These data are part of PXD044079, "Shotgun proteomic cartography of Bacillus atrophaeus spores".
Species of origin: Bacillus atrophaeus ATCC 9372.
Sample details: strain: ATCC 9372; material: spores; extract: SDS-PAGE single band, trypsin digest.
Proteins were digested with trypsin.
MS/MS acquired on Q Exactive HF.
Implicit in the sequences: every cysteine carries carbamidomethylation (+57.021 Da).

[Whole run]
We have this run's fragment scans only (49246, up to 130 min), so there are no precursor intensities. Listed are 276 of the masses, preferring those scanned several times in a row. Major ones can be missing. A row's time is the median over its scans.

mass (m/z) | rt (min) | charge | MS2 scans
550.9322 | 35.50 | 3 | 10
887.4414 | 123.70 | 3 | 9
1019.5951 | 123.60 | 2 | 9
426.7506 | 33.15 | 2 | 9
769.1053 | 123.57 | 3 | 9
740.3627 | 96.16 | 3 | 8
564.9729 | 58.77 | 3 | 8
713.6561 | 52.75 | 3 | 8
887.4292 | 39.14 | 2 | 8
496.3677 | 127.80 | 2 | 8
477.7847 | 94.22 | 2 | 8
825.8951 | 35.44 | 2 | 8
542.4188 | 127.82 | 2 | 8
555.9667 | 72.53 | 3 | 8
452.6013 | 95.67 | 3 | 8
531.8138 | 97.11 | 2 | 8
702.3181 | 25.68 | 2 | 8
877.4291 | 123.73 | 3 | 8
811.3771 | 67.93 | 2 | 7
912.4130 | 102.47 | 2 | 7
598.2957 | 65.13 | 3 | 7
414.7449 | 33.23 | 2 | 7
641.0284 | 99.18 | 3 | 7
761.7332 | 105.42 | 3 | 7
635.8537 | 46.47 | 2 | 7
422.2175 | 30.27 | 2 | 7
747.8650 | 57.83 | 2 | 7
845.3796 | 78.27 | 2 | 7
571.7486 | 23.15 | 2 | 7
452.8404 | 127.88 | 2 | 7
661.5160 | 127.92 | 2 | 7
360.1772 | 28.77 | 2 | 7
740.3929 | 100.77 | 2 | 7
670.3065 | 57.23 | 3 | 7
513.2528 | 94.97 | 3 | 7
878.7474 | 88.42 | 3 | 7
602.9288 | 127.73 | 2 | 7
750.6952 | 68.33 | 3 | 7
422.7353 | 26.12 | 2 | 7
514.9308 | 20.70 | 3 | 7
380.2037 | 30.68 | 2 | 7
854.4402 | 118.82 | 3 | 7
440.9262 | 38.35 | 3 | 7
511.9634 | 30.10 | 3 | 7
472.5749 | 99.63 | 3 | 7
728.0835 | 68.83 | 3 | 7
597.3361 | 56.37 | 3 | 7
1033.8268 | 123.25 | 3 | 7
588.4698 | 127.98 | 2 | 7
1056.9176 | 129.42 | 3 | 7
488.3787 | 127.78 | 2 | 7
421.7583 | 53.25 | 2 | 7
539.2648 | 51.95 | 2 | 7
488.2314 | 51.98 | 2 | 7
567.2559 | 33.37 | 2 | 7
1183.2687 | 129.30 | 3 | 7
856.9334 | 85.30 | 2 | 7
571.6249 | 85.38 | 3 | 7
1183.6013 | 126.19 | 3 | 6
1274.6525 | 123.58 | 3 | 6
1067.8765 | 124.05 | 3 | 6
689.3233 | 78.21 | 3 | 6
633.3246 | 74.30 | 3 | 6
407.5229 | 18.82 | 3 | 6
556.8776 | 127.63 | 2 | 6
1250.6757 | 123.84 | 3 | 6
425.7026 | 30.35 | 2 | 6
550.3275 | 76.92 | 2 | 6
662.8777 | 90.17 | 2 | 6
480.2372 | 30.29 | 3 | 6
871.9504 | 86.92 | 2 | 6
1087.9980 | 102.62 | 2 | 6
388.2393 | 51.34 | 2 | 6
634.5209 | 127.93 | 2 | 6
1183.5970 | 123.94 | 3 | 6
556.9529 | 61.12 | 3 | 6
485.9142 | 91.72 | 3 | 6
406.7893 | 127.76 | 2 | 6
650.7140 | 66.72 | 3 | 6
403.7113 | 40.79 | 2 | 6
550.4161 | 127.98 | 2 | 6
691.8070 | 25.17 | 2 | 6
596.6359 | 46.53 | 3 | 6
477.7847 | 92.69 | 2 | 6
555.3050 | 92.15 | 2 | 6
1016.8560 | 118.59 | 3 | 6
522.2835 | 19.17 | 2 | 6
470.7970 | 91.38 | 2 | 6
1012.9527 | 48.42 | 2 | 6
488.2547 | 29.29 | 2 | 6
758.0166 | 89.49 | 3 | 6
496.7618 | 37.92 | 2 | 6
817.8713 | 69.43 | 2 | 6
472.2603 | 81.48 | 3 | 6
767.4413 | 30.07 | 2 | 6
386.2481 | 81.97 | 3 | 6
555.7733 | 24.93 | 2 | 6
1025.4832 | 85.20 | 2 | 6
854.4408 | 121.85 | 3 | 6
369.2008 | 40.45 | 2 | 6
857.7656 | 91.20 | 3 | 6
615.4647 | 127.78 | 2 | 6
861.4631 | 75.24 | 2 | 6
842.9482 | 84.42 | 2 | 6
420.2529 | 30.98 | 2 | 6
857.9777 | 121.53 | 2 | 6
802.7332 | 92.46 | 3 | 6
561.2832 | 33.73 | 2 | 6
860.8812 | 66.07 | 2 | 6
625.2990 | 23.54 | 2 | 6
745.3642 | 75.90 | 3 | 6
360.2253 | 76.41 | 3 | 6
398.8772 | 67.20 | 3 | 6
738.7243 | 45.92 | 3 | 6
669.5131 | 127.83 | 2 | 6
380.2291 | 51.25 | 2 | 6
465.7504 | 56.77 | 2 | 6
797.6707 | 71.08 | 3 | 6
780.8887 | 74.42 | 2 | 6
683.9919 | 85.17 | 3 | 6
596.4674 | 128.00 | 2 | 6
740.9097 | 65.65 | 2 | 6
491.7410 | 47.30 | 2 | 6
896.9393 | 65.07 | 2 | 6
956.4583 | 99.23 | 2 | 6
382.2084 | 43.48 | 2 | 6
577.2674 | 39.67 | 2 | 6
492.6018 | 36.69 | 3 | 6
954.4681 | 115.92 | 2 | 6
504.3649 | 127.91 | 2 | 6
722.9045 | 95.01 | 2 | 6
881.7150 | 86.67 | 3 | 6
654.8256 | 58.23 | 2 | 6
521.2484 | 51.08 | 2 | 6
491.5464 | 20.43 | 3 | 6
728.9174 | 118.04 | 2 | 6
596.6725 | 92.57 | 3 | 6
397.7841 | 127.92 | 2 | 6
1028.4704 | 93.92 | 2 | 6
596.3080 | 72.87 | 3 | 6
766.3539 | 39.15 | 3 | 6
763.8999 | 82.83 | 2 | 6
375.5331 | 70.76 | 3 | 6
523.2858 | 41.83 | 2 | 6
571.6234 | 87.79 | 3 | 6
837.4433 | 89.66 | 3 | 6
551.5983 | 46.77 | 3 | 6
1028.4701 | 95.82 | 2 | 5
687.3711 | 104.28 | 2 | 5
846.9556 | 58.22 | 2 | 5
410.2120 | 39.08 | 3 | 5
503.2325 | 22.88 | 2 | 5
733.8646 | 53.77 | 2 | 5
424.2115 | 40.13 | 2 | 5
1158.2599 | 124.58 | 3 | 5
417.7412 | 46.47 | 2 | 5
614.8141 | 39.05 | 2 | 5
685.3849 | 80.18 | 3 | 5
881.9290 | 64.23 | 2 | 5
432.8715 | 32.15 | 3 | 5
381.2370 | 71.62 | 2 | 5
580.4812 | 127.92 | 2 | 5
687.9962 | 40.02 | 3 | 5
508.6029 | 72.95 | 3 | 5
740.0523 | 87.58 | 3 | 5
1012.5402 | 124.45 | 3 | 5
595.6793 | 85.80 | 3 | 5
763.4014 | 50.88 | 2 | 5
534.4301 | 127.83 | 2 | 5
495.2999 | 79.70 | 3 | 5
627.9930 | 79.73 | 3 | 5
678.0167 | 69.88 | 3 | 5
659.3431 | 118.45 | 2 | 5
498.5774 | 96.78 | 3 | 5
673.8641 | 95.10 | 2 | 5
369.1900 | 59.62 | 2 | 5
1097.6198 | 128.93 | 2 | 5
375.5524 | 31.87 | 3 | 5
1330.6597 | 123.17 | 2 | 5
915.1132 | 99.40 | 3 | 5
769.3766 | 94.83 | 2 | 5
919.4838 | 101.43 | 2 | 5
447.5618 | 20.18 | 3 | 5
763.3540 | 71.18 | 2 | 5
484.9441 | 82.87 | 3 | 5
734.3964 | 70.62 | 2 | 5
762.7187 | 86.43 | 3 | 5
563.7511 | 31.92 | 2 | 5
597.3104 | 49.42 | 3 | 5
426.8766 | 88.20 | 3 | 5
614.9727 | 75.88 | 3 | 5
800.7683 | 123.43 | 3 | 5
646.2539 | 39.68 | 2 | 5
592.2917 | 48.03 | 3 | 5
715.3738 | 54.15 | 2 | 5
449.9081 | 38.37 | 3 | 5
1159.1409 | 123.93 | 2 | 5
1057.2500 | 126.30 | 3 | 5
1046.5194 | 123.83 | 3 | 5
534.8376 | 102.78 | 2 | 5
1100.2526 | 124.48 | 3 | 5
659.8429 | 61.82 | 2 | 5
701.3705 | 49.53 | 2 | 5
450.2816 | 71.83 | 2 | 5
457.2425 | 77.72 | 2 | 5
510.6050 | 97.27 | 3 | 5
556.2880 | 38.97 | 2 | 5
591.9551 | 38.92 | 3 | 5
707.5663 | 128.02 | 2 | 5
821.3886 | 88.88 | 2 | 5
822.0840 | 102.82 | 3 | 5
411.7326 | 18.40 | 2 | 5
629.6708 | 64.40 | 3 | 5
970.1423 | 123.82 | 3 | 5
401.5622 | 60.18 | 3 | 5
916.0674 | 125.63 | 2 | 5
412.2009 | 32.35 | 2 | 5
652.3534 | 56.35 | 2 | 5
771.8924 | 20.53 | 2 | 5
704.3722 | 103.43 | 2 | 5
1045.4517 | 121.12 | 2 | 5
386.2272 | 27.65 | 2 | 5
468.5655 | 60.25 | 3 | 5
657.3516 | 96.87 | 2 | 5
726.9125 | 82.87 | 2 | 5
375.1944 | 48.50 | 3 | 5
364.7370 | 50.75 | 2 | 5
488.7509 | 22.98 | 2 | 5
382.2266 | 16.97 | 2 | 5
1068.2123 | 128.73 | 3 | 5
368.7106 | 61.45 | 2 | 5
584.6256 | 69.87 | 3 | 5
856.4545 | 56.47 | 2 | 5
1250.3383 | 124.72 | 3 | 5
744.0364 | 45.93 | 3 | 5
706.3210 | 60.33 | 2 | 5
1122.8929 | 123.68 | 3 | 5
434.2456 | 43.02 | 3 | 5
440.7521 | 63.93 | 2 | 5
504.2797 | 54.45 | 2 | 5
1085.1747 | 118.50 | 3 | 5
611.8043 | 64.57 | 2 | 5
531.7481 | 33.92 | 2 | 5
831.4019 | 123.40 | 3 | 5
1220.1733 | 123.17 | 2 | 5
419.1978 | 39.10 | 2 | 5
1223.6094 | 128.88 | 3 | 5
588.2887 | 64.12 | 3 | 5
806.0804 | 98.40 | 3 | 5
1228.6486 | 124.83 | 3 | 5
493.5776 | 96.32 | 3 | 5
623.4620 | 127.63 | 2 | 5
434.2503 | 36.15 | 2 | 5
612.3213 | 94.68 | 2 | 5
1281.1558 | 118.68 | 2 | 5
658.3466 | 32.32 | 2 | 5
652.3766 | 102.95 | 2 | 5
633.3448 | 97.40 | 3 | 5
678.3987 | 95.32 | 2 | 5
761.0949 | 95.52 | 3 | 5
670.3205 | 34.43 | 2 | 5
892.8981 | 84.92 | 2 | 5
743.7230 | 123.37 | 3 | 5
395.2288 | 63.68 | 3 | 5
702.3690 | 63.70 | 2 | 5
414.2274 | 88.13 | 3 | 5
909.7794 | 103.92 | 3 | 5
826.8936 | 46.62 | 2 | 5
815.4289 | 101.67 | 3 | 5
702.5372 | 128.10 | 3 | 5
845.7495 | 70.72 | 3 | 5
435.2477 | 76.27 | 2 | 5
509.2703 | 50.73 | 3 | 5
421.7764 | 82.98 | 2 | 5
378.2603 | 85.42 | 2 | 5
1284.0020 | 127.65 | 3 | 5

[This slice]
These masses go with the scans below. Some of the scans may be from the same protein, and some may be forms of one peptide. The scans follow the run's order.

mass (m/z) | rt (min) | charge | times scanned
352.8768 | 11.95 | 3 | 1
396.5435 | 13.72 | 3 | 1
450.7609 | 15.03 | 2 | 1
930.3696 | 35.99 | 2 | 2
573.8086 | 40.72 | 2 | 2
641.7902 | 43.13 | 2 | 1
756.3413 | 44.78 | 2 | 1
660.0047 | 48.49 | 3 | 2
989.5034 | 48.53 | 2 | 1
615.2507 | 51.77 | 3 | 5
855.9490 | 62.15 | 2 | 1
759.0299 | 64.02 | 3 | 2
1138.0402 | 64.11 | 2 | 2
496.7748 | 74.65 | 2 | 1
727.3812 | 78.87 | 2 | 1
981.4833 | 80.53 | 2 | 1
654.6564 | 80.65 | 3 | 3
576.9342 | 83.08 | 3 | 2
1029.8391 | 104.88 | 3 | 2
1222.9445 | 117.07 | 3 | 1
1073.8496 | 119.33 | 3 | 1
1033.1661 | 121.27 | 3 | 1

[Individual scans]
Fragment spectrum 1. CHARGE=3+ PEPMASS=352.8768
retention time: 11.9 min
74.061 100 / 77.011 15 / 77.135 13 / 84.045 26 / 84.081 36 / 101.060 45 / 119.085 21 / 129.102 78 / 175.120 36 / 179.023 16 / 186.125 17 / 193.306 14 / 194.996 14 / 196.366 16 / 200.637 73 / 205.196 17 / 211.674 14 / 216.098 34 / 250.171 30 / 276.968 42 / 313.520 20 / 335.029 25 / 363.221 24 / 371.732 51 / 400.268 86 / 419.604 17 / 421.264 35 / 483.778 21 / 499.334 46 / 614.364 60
Matched peaks: 74.061 a1 | 84.081 imm. K-NH3 | 175.120 y1 | 200.637 y3++ | 216.098 b2 | 250.171 y4++ | 363.221 y6-NH3++ | 371.732 y6++ | 400.268 y3 | 421.264 y7++ | 499.334 y4 | 614.364 y5
Top hit: TNVKDVPKR (99%)
Protein: Alanine--tRNA ligase (alaS, A0ABN3ZBS1)

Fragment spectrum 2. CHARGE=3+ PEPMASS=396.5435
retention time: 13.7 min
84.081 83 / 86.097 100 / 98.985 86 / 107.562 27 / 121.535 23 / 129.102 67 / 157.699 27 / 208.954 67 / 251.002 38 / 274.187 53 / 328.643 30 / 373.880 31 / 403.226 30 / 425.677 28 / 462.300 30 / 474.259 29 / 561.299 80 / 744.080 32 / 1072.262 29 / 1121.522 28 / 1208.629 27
Matched peaks: 84.081 imm. K-NH3 | 86.097 imm. L/I | 274.187 y2 | 403.226 y3 | 474.259 y4 | 561.299 y5
Top hit: M[Oxidation]KHLTSAEVR (90%)
Protein: Alanine--tRNA ligase (alaS, A0ABN3ZBS1)

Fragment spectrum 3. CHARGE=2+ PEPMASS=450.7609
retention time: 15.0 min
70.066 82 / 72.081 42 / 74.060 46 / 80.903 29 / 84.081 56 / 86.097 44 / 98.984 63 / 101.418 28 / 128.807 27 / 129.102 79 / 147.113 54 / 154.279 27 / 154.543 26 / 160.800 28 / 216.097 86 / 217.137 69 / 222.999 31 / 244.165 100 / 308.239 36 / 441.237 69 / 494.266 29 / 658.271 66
Matched peaks: 70.066 imm. P | 72.081 imm. V | 74.060 a1 | 84.081 imm. K-NH3 | 129.102 y1-H2O | 147.113 y1 | 216.097 b2 | 244.165 y2 | 441.237 y4-NH3
Top hit: TNVKDVPK (90%)
Protein: Alanine--tRNA ligase (alaS, A0ABN3ZBS1)

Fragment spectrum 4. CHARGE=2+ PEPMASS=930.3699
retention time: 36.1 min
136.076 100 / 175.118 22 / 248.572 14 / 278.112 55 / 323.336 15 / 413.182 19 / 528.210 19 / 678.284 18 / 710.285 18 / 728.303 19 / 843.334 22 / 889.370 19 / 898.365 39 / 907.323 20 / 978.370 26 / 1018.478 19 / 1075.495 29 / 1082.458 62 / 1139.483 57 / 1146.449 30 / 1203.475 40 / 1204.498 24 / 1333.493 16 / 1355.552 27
Matched peaks: 136.076 imm. Y | 175.118 y1 | 278.112 b3 | 528.210 b5 | 678.284 y13-CH4SO++ | 710.285 y13++ | 843.334 y7-CH4SO | 898.365 precursor-CH4SO++ | 907.323 y7 | 978.370 y8 | 1082.458 y10-CH4SO | 1139.483 y11-CH4SO | 1146.449 y10 | 1203.475 y11 | 1355.552 y13-CH4SO
Top hit: GGYYSEGPAADM[Oxidation]EM[Oxidation]GHR (99%)
Protein: FMN dependent NADH:quinone oxidoreductase (azoR, A0ABM5M1B0)

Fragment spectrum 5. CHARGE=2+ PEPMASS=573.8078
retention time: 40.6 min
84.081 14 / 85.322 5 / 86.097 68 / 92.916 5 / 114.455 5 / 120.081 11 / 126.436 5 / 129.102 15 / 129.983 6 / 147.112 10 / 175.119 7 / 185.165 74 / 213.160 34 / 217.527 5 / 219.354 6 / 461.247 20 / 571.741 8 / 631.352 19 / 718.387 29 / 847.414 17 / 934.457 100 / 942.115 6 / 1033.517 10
Matched peaks: 86.097 imm. L/I | 175.119 y1 | 185.165 a2 | 213.160 b2 | 461.247 y5 | 631.352 y7 | 718.387 y8 | 934.457 y10 | 1033.517 y11
Top hit: IVSESGIGAGTR (99%)
Protein: Alanine--tRNA ligase (alaS, A0ABN3ZBS1)

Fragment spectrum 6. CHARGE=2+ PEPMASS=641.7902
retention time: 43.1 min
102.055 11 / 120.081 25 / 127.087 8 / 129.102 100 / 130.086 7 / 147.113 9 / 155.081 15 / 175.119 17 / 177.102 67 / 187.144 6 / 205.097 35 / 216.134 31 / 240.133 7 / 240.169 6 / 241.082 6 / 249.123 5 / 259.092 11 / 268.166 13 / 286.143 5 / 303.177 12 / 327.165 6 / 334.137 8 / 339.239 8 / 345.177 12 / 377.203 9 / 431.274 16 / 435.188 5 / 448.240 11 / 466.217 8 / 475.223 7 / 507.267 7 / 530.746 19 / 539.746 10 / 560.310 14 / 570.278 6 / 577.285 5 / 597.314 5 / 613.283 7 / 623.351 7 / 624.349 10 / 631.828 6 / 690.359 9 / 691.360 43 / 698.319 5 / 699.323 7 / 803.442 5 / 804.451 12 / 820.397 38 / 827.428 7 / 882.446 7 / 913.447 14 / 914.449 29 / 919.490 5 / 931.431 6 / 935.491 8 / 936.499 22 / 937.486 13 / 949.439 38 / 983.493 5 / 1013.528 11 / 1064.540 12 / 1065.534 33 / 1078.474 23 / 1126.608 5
Matched peaks: 102.055 imm. E | 120.081 imm. F | 175.119 y1 | 177.102 a2 | 205.097 b2 | 241.082 int EE-H2O | 259.092 int EE | 303.177 y2 | 334.137 b3 | 431.274 y3 | 466.217 y7-H2O++ | 475.223 y7++ | 530.746 y8-H2O++ | 539.746 y8++ | 560.310 y4 | 613.283 y9++ | 691.360 y5 | 820.397 y6 | 931.431 y7-H2O | 949.439 y7 | 1078.474 y8
Top hit: GFEEEMEKQR (99%)
Protein: Alanine--tRNA ligase (alaS, A0ABN3ZBS1)

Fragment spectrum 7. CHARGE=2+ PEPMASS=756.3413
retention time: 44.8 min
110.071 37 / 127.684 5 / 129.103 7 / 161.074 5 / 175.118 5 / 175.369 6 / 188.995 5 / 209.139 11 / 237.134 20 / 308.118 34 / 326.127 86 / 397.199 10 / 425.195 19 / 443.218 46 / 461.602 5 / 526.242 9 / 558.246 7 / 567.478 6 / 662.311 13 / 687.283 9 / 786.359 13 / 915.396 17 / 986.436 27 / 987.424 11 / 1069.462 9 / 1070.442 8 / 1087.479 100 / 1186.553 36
Matched peaks: 110.071 imm. H | 161.074 a2 | 175.118 y1 | 209.139 int HV-CO | 237.134 int HV | 308.118 b3-H2O | 326.127 b3 | 397.199 a4 | 425.195 b4 | 443.218 y3 | 526.242 b5 | 558.246 y4 | 662.311 y11++ | 687.283 y5 | 786.359 y6 | 915.396 y7 | 986.436 y8 | 1069.462 b10 | 1070.442 y9-NH3 | 1087.479 y9 | 1186.553 y10
Top hit: GMHVTAEVEDHMR (99%)
Protein: Alanine--tRNA ligase (alaS, A0ABN3ZBS1)

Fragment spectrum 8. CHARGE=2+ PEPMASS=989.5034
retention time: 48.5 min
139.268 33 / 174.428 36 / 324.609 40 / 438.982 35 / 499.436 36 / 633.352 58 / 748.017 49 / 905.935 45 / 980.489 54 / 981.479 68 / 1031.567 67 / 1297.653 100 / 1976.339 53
Matched peaks: 633.352 y6 | 980.489 precursor-H2O++ | 1031.567 y10 | 1297.653 y12
Top hit: APNGQNVHEGLVESGTLQK (60%)
Protein: Alanine--tRNA ligase (alaS, A0ABN3ZBS1), if the peptide is right

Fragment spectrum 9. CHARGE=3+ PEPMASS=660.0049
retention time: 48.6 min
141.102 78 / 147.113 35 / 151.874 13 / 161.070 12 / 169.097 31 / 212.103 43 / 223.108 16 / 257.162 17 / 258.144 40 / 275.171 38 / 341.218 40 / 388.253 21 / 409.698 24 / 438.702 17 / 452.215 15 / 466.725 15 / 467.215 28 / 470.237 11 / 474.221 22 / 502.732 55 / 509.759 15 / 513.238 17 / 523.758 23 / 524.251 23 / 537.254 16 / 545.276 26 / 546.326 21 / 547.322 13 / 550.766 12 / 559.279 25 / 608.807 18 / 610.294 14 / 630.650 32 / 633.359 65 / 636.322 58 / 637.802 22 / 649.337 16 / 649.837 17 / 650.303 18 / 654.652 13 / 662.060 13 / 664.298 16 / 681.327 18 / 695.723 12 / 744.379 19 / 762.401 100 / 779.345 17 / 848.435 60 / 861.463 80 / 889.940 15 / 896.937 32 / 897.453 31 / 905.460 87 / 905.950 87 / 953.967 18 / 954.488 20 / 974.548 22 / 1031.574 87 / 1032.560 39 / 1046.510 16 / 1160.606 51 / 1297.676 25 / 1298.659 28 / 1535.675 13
Matched peaks: 141.102 a2 | 147.113 y1 | 169.097 b2 | 212.103 int PN | 257.162 y2-H2O | 258.144 y2-NH3 | 275.171 y2 | 388.253 y3 | 409.698 b8++ | 474.221 b9++ | 502.732 b10++ | 546.326 y5 | 550.766 b11-NH3++ | 559.279 b11++ | 608.807 b12++ | 610.294 int PNGQNV | 633.359 y6 | 636.322 y18+++ | 649.337 y12++ | 649.837 y12++ 13C | 664.298 b7-NH3 | 681.327 b7 | 744.379 y7-H2O | 762.401 y7 | 848.435 y16++ | 861.463 y8 | 896.937 y17-NH3++ | 905.460 y17++ | 953.967 y18++ | 974.548 y9 | 1031.574 y10 | 1160.606 y11 | 1297.676 y12
Top hit: APNGQNVHEGLVESGTLQK (99%)
Protein: Alanine--tRNA ligase (alaS, A0ABN3ZBS1)

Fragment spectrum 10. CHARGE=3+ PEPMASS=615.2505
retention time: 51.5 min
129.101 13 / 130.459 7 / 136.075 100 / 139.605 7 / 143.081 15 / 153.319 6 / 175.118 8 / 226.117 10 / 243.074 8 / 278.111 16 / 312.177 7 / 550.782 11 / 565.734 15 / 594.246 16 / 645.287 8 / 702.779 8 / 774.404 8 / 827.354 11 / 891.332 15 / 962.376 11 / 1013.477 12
Against scan 4, this peptide measures about 16.00 Da lighter. Recurring here: that scan's b3 and y1. Shifted by that mass: scan 4's y7 to 891.332, y8 to 962.376.
Matched peaks: 136.075 imm. Y | 143.081 int AA | 175.118 y1 | 226.117 int GPA | 278.111 b3 | 312.177 y2 | 565.734 y10++ | 594.246 y11++ | 891.332 y7 | 962.376 y8
Top hit: GGYYSEGPAADMEM[Oxidation]GHR (55%); alternatively GGYYSEGPAADM[Oxidation]EMGHR (45%)
The peaks do not settle the modification site.
Protein: FMN dependent NADH:quinone oxidoreductase (azoR, A0ABM5M1B0)

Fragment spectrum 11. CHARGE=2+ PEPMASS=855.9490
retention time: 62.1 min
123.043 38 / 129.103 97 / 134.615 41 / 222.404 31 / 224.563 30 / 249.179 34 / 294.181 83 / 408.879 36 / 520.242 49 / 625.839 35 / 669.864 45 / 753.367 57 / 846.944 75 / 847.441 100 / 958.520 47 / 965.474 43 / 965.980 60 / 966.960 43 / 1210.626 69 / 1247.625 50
Matched peaks: 129.103 y1-H2O | 294.181 y2 | 669.864 y13++ | 753.367 y7 | 846.944 precursor-H2O++ | 847.441 precursor-NH3++ | 958.520 b9 | 1210.626 y12
Top hit: EKDKGSSLISGTDVFK (90%)
Protein: Alanine--tRNA ligase (alaS, A0ABN3ZBS1)

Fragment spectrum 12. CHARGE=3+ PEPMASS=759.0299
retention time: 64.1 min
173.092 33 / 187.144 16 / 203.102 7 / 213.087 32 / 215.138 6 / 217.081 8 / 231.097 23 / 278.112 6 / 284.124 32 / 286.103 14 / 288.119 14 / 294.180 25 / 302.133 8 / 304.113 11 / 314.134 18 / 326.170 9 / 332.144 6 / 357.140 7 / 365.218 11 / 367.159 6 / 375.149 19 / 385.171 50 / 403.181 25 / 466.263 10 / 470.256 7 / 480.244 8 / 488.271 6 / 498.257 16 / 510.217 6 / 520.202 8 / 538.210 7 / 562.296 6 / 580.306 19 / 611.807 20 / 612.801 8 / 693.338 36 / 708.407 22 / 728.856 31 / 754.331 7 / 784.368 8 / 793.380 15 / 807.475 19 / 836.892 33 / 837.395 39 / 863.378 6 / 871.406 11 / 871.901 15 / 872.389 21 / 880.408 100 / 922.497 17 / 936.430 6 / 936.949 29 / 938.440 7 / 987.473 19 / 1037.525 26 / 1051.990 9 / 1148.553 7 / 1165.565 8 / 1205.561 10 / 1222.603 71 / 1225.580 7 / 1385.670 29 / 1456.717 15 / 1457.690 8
Matched peaks: 173.092 b2 | 187.144 int TI-CO | 203.102 int TE-CO | 213.087 int TE-H2O | 215.138 int TI | 217.081 int SE | 231.097 int TE | 284.124 b3-H2O | 286.103 int SSE-H2O | 288.119 int SEA | 294.180 y2 | 302.133 b3 | 304.113 int SSE | 314.134 int TET-H2O | 332.144 int TET | 365.218 y3 | 375.149 int SSEA | 385.171 b4-H2O | 403.181 b4 | 466.263 y4 | 498.257 b5-H2O | 562.296 y5-H2O | 580.306 y5 | 611.807 y11++ | 693.338 y12++ | 708.407 y6 | 728.856 y13++ | 784.368 y14-H2O++ | 793.380 y14++ | 807.475 y7 | 836.892 y15++ | 837.395 y15++ 13C | 871.406 y16-H2O++ | 871.901 y16-NH3++ | 872.389 b9-H2O | 880.408 y16++ | 922.497 y8 | 936.949 y17++ | 987.473 y18++ | 1037.525 y9 | 1051.990 y19++ | 1148.553 y10-NH3 | 1222.603 y11 | 1385.670 y12 | 1456.717 y13
Top hit: ATETISSEAYGQDDVKNTAFK (99%)
Protein: Alanine--tRNA ligase (alaS, A0ABN3ZBS1)

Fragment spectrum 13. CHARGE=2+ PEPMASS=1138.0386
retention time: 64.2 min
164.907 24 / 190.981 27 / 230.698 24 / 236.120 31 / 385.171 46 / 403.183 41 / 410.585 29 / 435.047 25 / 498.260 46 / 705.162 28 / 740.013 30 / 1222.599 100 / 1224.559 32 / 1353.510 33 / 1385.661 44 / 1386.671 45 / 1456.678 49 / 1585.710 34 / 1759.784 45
Same neutral mass as scan 12, at another charge and at about the same time. The peaks in common include that scan's b4, y11 and y12.
Matched peaks: 385.171 b4-H2O | 403.183 b4 | 498.260 b5-H2O | 1222.599 y11 | 1385.661 y12 | 1386.671 y12 13C | 1456.678 y13 | 1585.710 y14 | 1759.784 y16
Top hit: ATETISSEAYGQDDVKNTAFK (90%)
Protein: Alanine--tRNA ligase (alaS, A0ABN3ZBS1)

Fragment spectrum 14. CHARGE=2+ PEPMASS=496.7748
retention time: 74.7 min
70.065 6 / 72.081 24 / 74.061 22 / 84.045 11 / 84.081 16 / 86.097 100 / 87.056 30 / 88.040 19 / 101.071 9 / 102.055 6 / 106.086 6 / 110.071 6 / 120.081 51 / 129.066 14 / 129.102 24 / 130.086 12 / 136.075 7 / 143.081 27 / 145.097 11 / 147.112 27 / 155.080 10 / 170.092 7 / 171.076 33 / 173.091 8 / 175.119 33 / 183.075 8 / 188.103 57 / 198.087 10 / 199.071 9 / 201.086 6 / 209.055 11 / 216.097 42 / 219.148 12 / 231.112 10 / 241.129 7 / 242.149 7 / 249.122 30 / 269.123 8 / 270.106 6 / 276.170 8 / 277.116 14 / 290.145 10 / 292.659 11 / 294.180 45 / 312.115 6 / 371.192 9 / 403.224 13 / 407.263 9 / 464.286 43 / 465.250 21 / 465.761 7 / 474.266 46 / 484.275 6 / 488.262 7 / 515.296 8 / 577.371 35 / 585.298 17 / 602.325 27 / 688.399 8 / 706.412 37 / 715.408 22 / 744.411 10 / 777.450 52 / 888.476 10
Matched peaks: 74.061 imm. T | 84.045 imm. E-H2O | 84.081 imm. K-NH3 | 86.097 imm. L/I | 87.056 a1 | 102.055 imm. E | 120.081 imm. F | 129.102 y1-H2O | 130.086 y1-NH3 | 145.097 int TA-CO | 147.112 y1 | 155.080 int TA-H2O | 173.091 int TA | 183.075 int AE-H2O | 188.103 a2 | 198.087 b2-H2O | 199.071 b2-NH3 | 201.086 int AE | 216.097 b2 | 269.123 b3-H2O | 270.106 b3-NH3 | 276.170 y2-H2O | 294.180 y2 | 371.192 int AEIG | 407.263 y3 | 464.286 y4 | 488.262 precursor-NH3++ | 577.371 y5 | 688.399 y6-H2O | 706.412 y6 | 777.450 y7
Top hit: NTAEIGLFK (99%)
Protein: Alanine--tRNA ligase (alaS, A0ABN3ZBS1)

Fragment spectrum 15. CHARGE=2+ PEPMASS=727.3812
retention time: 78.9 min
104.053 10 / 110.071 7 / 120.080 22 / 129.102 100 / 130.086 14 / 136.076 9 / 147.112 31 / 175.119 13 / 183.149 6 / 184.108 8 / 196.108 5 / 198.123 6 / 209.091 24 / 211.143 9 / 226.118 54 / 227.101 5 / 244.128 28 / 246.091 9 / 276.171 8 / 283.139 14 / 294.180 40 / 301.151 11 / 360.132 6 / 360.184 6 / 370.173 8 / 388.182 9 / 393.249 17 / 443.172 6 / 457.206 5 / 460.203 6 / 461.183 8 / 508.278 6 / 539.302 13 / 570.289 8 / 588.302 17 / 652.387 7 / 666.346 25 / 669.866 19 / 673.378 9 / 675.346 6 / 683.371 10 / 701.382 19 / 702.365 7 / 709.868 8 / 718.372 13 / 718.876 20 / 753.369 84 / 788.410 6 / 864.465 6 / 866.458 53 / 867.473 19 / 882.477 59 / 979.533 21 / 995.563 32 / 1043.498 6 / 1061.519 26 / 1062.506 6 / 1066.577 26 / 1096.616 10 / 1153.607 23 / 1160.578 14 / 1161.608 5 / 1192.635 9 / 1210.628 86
Compared with scan 11, this peptide measures about 257.14 Da lighter. Shared peaks include scan 11's y2, y7, y12 and y13++. Shifted by that mass: that scan's b9 to 701.382 (b7 here).
Matched peaks: 120.080 imm. F | 129.102 y1-H2O | 130.086 y1-NH3 | 147.112 y1 | 226.118 b2-H2O | 227.101 b2-NH3 | 244.128 b2 | 276.171 y2-H2O | 283.139 b3-H2O | 294.180 y2 | 301.151 b3 | 370.173 b4-H2O | 388.182 b4 | 393.249 y3 | 457.206 b5-H2O | 508.278 y4 | 570.289 b6-H2O | 588.302 b6 | 666.346 y6 | 669.866 y13++ | 683.371 b7-H2O | 701.382 b7 | 718.372 precursor-H2O++ | 718.876 precursor-H2O++ 13C | 753.369 y7 | 788.410 b8 | 866.458 y8 | 1043.498 b11-H2O | 1061.519 b11 | 1066.577 y10 | 1153.607 y11 | 1160.578 b12 | 1210.628 y12
Top hit: DKGSSLISGTDVFK (99%)
Protein: Alanine--tRNA ligase (alaS, A0ABN3ZBS1)
Likely also present: MNNTIETILNHR/2 at m/z 728.37, with 175.119 y1 | 246.091 b2 | 360.132 b3 | 461.183 b4 | 539.302 y4 | 652.387 y5 | 882.477 y7 | 995.563 y8 | 1096.616 y9

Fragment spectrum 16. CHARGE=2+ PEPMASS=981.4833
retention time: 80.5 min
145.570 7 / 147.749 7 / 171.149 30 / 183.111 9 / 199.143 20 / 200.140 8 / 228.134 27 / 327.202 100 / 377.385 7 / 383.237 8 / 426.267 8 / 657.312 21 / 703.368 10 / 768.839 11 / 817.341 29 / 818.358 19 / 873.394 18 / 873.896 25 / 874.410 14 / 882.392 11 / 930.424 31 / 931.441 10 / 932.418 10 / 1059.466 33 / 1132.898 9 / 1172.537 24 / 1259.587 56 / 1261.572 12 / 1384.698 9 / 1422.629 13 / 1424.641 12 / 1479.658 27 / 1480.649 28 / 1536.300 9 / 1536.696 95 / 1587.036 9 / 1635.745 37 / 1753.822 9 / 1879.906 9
Matched peaks: 171.149 a2 | 199.143 b2 | 200.140 int VQ-CO | 228.134 int VQ | 327.202 b3 | 383.237 y3 | 426.267 b4 | 657.312 y6 | 703.368 b7 | 768.839 y14++ | 817.341 y7 | 873.394 y16-H2O++ | 873.896 y16-NH3++ | 882.392 y16++ | 930.424 y8 | 1059.466 y9 | 1172.537 y10 | 1259.587 y11 | 1422.629 y12 | 1479.658 y13 | 1480.649 y13 13C | 1536.696 y14 | 1635.745 y15
Top hit: VVQVGGYSLELCGGCHVK (99%)
Protein: Alanine--tRNA ligase (alaS, A0ABN3ZBS1)

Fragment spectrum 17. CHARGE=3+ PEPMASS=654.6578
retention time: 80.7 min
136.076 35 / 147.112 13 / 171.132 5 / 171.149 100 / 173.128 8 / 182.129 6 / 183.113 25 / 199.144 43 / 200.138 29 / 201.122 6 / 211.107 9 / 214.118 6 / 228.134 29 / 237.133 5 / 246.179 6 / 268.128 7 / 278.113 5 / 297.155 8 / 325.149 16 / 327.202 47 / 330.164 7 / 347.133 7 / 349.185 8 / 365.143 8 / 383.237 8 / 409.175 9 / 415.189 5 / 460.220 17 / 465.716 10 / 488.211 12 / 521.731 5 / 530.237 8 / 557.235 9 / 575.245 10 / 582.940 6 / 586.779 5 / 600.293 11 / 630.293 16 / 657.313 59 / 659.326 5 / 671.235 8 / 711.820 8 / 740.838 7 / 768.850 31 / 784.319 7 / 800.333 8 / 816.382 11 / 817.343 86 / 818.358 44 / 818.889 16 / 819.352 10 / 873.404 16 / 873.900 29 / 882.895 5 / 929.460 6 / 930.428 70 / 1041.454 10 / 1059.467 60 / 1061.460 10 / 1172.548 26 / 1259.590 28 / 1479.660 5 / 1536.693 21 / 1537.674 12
The same neutral mass as scan 16, at another charge and at about the same time. The peaks in common include that scan's y7, y8, y9, y10, y11, y13, y14 and y14++.
Matched peaks: 136.076 imm. Y | 147.112 y1 | 171.149 a2 | 173.128 int SL-CO | 183.113 int SL-H2O | 199.144 b2 | 200.138 int VQ-CO | 201.122 int SL | 214.118 int VGG | 228.134 int VQ | 237.133 int HV | 246.179 y2 | 278.113 int GGY | 327.202 b3 | 330.164 int SLE | 365.143 int GGYS | 383.237 y3 | 409.175 y7++ | 465.716 y8++ | 521.731 y9-NH3++ | 530.237 y9++ | 586.779 y10++ | 600.293 y5 | 630.293 y11++ | 657.313 y6 | 711.820 y12++ | 768.850 y14++ | 817.343 y7 | 873.404 y16-H2O++ | 873.900 y16-NH3++ | 930.428 y8 | 1041.454 y9-H2O | 1059.467 y9 | 1172.548 y10 | 1259.590 y11 | 1479.660 y13 | 1536.693 y14
Top hit: VVQVGGYSLELCGGCHVK (99%)
Protein: Alanine--tRNA ligase (alaS, A0ABN3ZBS1)

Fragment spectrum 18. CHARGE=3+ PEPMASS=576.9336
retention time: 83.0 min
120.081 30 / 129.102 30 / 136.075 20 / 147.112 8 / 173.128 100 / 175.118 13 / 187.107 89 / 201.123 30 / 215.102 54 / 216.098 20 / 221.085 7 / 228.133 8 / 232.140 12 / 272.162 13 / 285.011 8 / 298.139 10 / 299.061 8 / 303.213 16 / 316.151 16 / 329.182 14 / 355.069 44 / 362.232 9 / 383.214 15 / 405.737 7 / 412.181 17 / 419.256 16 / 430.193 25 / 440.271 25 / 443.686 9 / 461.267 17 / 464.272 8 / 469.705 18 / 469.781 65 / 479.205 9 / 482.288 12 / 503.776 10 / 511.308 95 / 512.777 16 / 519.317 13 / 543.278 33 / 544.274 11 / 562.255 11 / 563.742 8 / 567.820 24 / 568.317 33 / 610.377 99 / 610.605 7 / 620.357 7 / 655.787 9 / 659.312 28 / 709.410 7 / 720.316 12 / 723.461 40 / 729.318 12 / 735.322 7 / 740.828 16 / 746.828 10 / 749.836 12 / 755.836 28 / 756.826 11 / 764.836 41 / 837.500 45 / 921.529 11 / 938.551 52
Matched peaks: 120.081 imm. F | 173.128 a2 | 175.118 y1 | 201.123 b2 | 232.140 y2 | 272.162 b3 | 562.255 y5 | 655.787 y13++ | 659.312 y6 | 720.316 y14-H2O++ | 729.318 y14++ | 755.836 y15-H2O++ | 764.836 y15++
Top hit: TVAFAVSDGALPSNEGR + a calcium ion in place of two protons (+37.947 Da) (site open) (40%)
Protein: Alanine--tRNA ligase (alaS, A0ABN3ZBS1), if the peptide is right

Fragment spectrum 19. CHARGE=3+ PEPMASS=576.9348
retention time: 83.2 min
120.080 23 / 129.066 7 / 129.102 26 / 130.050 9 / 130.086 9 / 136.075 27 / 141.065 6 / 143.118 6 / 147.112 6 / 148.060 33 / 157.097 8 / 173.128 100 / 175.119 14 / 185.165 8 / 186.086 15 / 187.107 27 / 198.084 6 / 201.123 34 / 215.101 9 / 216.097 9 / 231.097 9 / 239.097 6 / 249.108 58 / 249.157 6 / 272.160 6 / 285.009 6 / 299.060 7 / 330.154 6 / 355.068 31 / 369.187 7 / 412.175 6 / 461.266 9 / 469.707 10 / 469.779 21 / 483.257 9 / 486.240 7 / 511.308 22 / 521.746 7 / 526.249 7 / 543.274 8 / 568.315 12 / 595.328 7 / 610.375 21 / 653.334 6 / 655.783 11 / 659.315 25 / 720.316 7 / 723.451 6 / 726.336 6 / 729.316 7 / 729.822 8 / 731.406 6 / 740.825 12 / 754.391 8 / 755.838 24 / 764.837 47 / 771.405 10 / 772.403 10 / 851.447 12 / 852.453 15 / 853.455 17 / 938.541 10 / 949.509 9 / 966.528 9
Matched peaks: 120.080 imm. F | 173.128 a2 | 175.119 y1 | 201.123 b2 | 272.160 b3 | 330.154 y6++ | 655.783 y13++ | 659.315 y6 | 720.316 y14-H2O++ | 729.316 y14++ | 729.822 y14++ 13C | 754.391 y7-H2O | 755.838 y15-H2O++ | 764.837 y15++ | 772.403 y7
Top hit: TVAFAVSDGALPSNEGR with a calcium ion in place of two protons (+37.947 Da); the site is not settled (40%)
Protein: Alanine--tRNA ligase (alaS, A0ABN3ZBS1), if the peptide is right

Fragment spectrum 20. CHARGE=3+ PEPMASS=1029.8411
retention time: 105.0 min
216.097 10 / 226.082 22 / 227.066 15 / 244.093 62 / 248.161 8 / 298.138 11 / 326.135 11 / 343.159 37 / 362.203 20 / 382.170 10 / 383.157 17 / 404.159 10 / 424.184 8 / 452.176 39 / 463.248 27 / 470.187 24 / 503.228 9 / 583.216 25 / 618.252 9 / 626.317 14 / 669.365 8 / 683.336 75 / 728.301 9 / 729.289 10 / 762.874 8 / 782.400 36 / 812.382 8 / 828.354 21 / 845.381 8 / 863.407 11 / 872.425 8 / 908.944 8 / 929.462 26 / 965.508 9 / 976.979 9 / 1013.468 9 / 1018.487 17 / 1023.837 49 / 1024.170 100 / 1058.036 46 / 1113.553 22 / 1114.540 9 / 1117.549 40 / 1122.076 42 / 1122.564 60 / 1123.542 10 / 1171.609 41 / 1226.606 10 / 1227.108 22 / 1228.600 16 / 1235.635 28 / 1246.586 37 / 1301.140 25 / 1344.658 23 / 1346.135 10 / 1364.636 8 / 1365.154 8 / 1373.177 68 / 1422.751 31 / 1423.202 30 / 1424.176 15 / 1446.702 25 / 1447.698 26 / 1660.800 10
Matched peaks: 216.097 a2 | 226.082 b2-H2O | 227.066 b2-NH3 | 244.093 b2 | 248.161 y2 | 326.135 b3-NH3 | 343.159 b3 | 362.203 y3 | 382.170 b4-H2O | 383.157 b4-NH3 | 404.159 int GSMQ | 463.248 y4 | 470.187 b5-NH3 | 618.252 b6 | 626.317 y5 | 683.336 y6 | 728.301 b7-H2O | 729.289 b7-NH3 | 762.874 b15-H2O++ | 782.400 y7 | 828.354 b8-NH3 | 845.381 b8 | 863.407 b17-NH3++ | 908.944 y16++ | 929.462 y8 | 965.508 y17++ | 976.979 b19-H2O++ | 1023.837 precursor-H2O+++ | 1024.170 precursor-NH3+++ | 1058.036 y20++ | 1113.553 y21-NH3++ | 1117.549 y10 | 1122.076 y21++ | 1171.609 y22++ | 1226.606 y23-H2O++ | 1227.108 y23-NH3++ | 1228.600 y11-H2O | 1235.635 y23++ | 1246.586 y11 | 1301.140 y24++ | 1344.658 y25++ | 1373.177 y26++ | 1446.702 y13 | 1447.698 y13 13C | 1660.800 y15
Top hit: QDVGSMQVQGGALRDVTVESTFVGYTNTK (99%)
Protein: Alanine--tRNA ligase (alaS, A0ABN3ZBS1)

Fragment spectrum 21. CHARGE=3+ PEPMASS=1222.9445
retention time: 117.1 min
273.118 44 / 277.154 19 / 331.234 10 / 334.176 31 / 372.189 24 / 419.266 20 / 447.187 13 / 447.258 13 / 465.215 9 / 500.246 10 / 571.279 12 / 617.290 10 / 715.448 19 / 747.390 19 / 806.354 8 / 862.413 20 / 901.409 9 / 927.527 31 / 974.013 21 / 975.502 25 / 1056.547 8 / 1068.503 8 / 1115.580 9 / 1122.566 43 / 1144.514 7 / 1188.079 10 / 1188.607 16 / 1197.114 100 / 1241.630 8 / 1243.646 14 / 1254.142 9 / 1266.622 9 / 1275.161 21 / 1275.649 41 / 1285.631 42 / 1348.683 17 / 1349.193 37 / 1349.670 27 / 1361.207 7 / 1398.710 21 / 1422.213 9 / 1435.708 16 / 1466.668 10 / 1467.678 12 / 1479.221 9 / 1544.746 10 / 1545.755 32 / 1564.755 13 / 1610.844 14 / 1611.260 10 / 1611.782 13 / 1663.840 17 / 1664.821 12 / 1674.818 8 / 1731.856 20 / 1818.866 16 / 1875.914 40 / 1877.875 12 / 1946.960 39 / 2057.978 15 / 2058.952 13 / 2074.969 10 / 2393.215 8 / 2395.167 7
Matched peaks: 277.154 b2 | 334.176 b3 | 419.266 a4 | 447.187 int PSFD | 447.258 b4 | 617.290 int PSFDGL | 715.448 y6 | 806.354 b7-NH3 | 927.527 y8 | 974.013 y18++ | 1056.547 y9 | 1188.079 y22-H2O++ | 1188.607 y22-NH3++ | 1197.114 y22++ | 1241.630 y11 | 1266.622 y24-NH3++ | 1275.161 y24++ | 1348.683 y25++ | 1349.193 y25++ 13C | 1422.213 y26++ | 1435.708 y13 | 1467.678 b27-NH3++ | 1479.221 y27++ | 1544.746 y28++ | 1564.755 y14 | 1663.840 y15 | 2393.215 y22
Top hit: YIGIMMNFFGVPSFDGLIVEGHNAEPDKAQQIK isolated at M+1 (99%)
Protein: FMN dependent NADH:quinone oxidoreductase (azoR, A0ABM5M1B0)

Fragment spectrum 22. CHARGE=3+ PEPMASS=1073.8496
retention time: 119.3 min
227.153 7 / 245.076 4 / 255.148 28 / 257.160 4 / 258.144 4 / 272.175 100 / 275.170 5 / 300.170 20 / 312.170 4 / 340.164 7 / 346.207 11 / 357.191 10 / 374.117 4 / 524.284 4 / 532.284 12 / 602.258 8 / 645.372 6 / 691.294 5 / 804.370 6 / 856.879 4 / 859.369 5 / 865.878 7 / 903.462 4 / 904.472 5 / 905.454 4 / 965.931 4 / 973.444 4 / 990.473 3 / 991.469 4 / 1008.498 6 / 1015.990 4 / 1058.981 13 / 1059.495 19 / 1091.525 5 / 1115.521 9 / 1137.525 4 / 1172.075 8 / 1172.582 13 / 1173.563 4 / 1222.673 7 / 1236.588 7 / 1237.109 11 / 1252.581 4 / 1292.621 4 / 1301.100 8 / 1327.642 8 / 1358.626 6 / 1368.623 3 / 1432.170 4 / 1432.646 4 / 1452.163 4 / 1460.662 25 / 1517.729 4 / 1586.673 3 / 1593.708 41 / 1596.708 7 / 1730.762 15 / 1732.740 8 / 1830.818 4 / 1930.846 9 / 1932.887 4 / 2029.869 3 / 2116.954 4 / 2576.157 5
Matched peaks: 245.076 int DE | 257.160 y2-H2O | 258.144 y2-NH3 | 272.175 a2 | 275.170 y2 | 300.170 b2 | 346.207 y3 | 357.191 b3 | 374.117 int DEE | 532.284 y4 | 645.372 y5 | 856.879 y14-H2O++ | 859.369 b7-H2O | 865.878 y14++ | 965.931 y16++ | 990.473 b8 | 991.469 y8-NH3 | 1008.498 y8 | 1058.981 y18++ | 1115.521 y19++ | 1172.075 y20++ | 1172.582 b10-H2O | 1236.588 y21++ | 1252.581 y10 | 1292.621 y22-NH3++ | 1301.100 y22++ | 1358.626 y23++ | 1432.170 y24++ | 1452.163 y25-NH3++ | 1460.662 y25++ | 1593.708 y13 | 1730.762 y14 | 1930.846 y16 | 2116.954 y18
Top hit: WIGFDEELLSVTVHPEDDEAYELWAQK (90%)
Protein: Alanine--tRNA ligase (alaS, A0ABN3ZBS1)

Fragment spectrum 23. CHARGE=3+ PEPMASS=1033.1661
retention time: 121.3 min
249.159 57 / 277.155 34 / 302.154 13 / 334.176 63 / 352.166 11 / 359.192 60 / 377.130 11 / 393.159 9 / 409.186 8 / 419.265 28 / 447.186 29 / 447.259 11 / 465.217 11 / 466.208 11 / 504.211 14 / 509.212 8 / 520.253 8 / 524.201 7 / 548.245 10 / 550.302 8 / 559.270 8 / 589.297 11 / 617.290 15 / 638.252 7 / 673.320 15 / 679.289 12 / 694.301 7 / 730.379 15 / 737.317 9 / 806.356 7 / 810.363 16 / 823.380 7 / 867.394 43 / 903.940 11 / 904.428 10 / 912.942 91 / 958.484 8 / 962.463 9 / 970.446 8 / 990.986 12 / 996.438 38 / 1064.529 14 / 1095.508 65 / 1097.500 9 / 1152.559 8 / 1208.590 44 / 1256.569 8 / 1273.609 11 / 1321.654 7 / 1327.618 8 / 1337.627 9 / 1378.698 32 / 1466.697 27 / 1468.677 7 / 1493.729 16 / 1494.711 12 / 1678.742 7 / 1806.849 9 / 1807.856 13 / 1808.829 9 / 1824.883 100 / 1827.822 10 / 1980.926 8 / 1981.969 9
Matched peaks: 249.159 a2 | 277.155 b2 | 302.154 int GIM | 334.176 b3 | 352.166 int FFG | 359.192 y3 | 377.130 int MMN | 393.159 int MNF | 409.186 int NFF | 419.265 a4 | 447.186 int PSFD | 447.259 b4 | 466.208 int NFFG | 504.211 int PSFDG | 524.201 int MMNF | 559.270 y5 | 617.290 int PSFDGL | 673.320 y6 | 806.356 b7-NH3 | 810.363 y7 | 823.380 b7 | 867.394 y8 | 903.940 y17-H2O++ | 904.428 y17-NH3++ | 912.942 y17++ | 962.463 y18++ | 970.446 b8 | 990.986 y19++ | 996.438 y9 | 1064.529 y20++ | 1095.508 y10 | 1208.590 y11 | 1256.569 b11-NH3 | 1273.609 b11 | 1378.698 y13 | 1493.729 y14 | 1806.849 y17-H2O | 1807.856 y17-NH3 | 1824.883 y17
Top hit: YIGIMMNFFGVPSFDGLIVEGHNAEPDK (99%)
Protein: FMN dependent NADH:quinone oxidoreductase (azoR, A0ABM5M1B0)

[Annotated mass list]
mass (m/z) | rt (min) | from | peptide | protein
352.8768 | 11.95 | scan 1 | TNVKDVPKR | alaS
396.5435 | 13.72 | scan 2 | M[Oxidation]KHLTSAEVR | alaS
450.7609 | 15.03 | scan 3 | TNVKDVPK | alaS
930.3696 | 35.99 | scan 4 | GGYYSEGPAADM[Oxidation]EM[Oxidation]GHR | azoR
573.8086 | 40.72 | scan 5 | IVSESGIGAGTR | alaS
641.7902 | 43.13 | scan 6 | GFEEEMEKQR | alaS
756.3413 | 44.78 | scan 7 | GMHVTAEVEDHMR | alaS
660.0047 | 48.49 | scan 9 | APNGQNVHEGLVESGTLQK | alaS
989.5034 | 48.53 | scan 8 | APNGQNVHEGLVESGTLQK (uncertain) | alaS, if the peptide is right
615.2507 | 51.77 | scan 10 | GGYYSEGPAADMEM[Oxidation]GHR (site uncertain) | azoR
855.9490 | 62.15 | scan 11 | EKDKGSSLISGTDVFK | alaS
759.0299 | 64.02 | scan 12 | ATETISSEAYGQDDVKNTAFK | alaS
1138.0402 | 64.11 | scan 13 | ATETISSEAYGQDDVKNTAFK | alaS
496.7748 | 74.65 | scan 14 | NTAEIGLFK | alaS
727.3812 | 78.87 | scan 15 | DKGSSLISGTDVFK | alaS
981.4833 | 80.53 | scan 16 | VVQVGGYSLELCGGCHVK | alaS
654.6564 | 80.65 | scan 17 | VVQVGGYSLELCGGCHVK | alaS
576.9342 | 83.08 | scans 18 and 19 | TVAFAVSDGALPSNEGR plus a calcium ion in place of two protons (+37.947 Da), site not determined (only a guess) | alaS, if the peptide is right
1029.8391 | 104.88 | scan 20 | QDVGSMQVQGGALRDVTVESTFVGYTNTK | alaS
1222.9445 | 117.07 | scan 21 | YIGIMMNFFGVPSFDGLIVEGHNAEPDKAQQIK isolated at M+1 | azoR
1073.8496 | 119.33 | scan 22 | WIGFDEELLSVTVHPEDDEAYELWAQK | alaS
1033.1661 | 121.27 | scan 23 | YIGIMMNFFGVPSFDGLIVEGHNAEPDK | azoR

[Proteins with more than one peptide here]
- Scans 1, 2, 3, 5, 6, 7, 9, 11, 12, 13, 14, 15, 16, 17, 20 and 22: 14 peptides of Alanine--tRNA ligase (alaS, A0ABN3ZBS1). These scans cover residues 1-10, 117-143, 256-276, 379-394, 421-430, 438-466, 528-559, 657-695 and 725-733 of its 878 residues. Scans 8, 18 and 19 may belong here too.
- Scans 4, 10, 21 and 23: 3 peptides of FMN dependent NADH:quinone oxidoreductase (azoR, A0ABM5M1B0). These scans cover residues 148-197 of its 211 residues.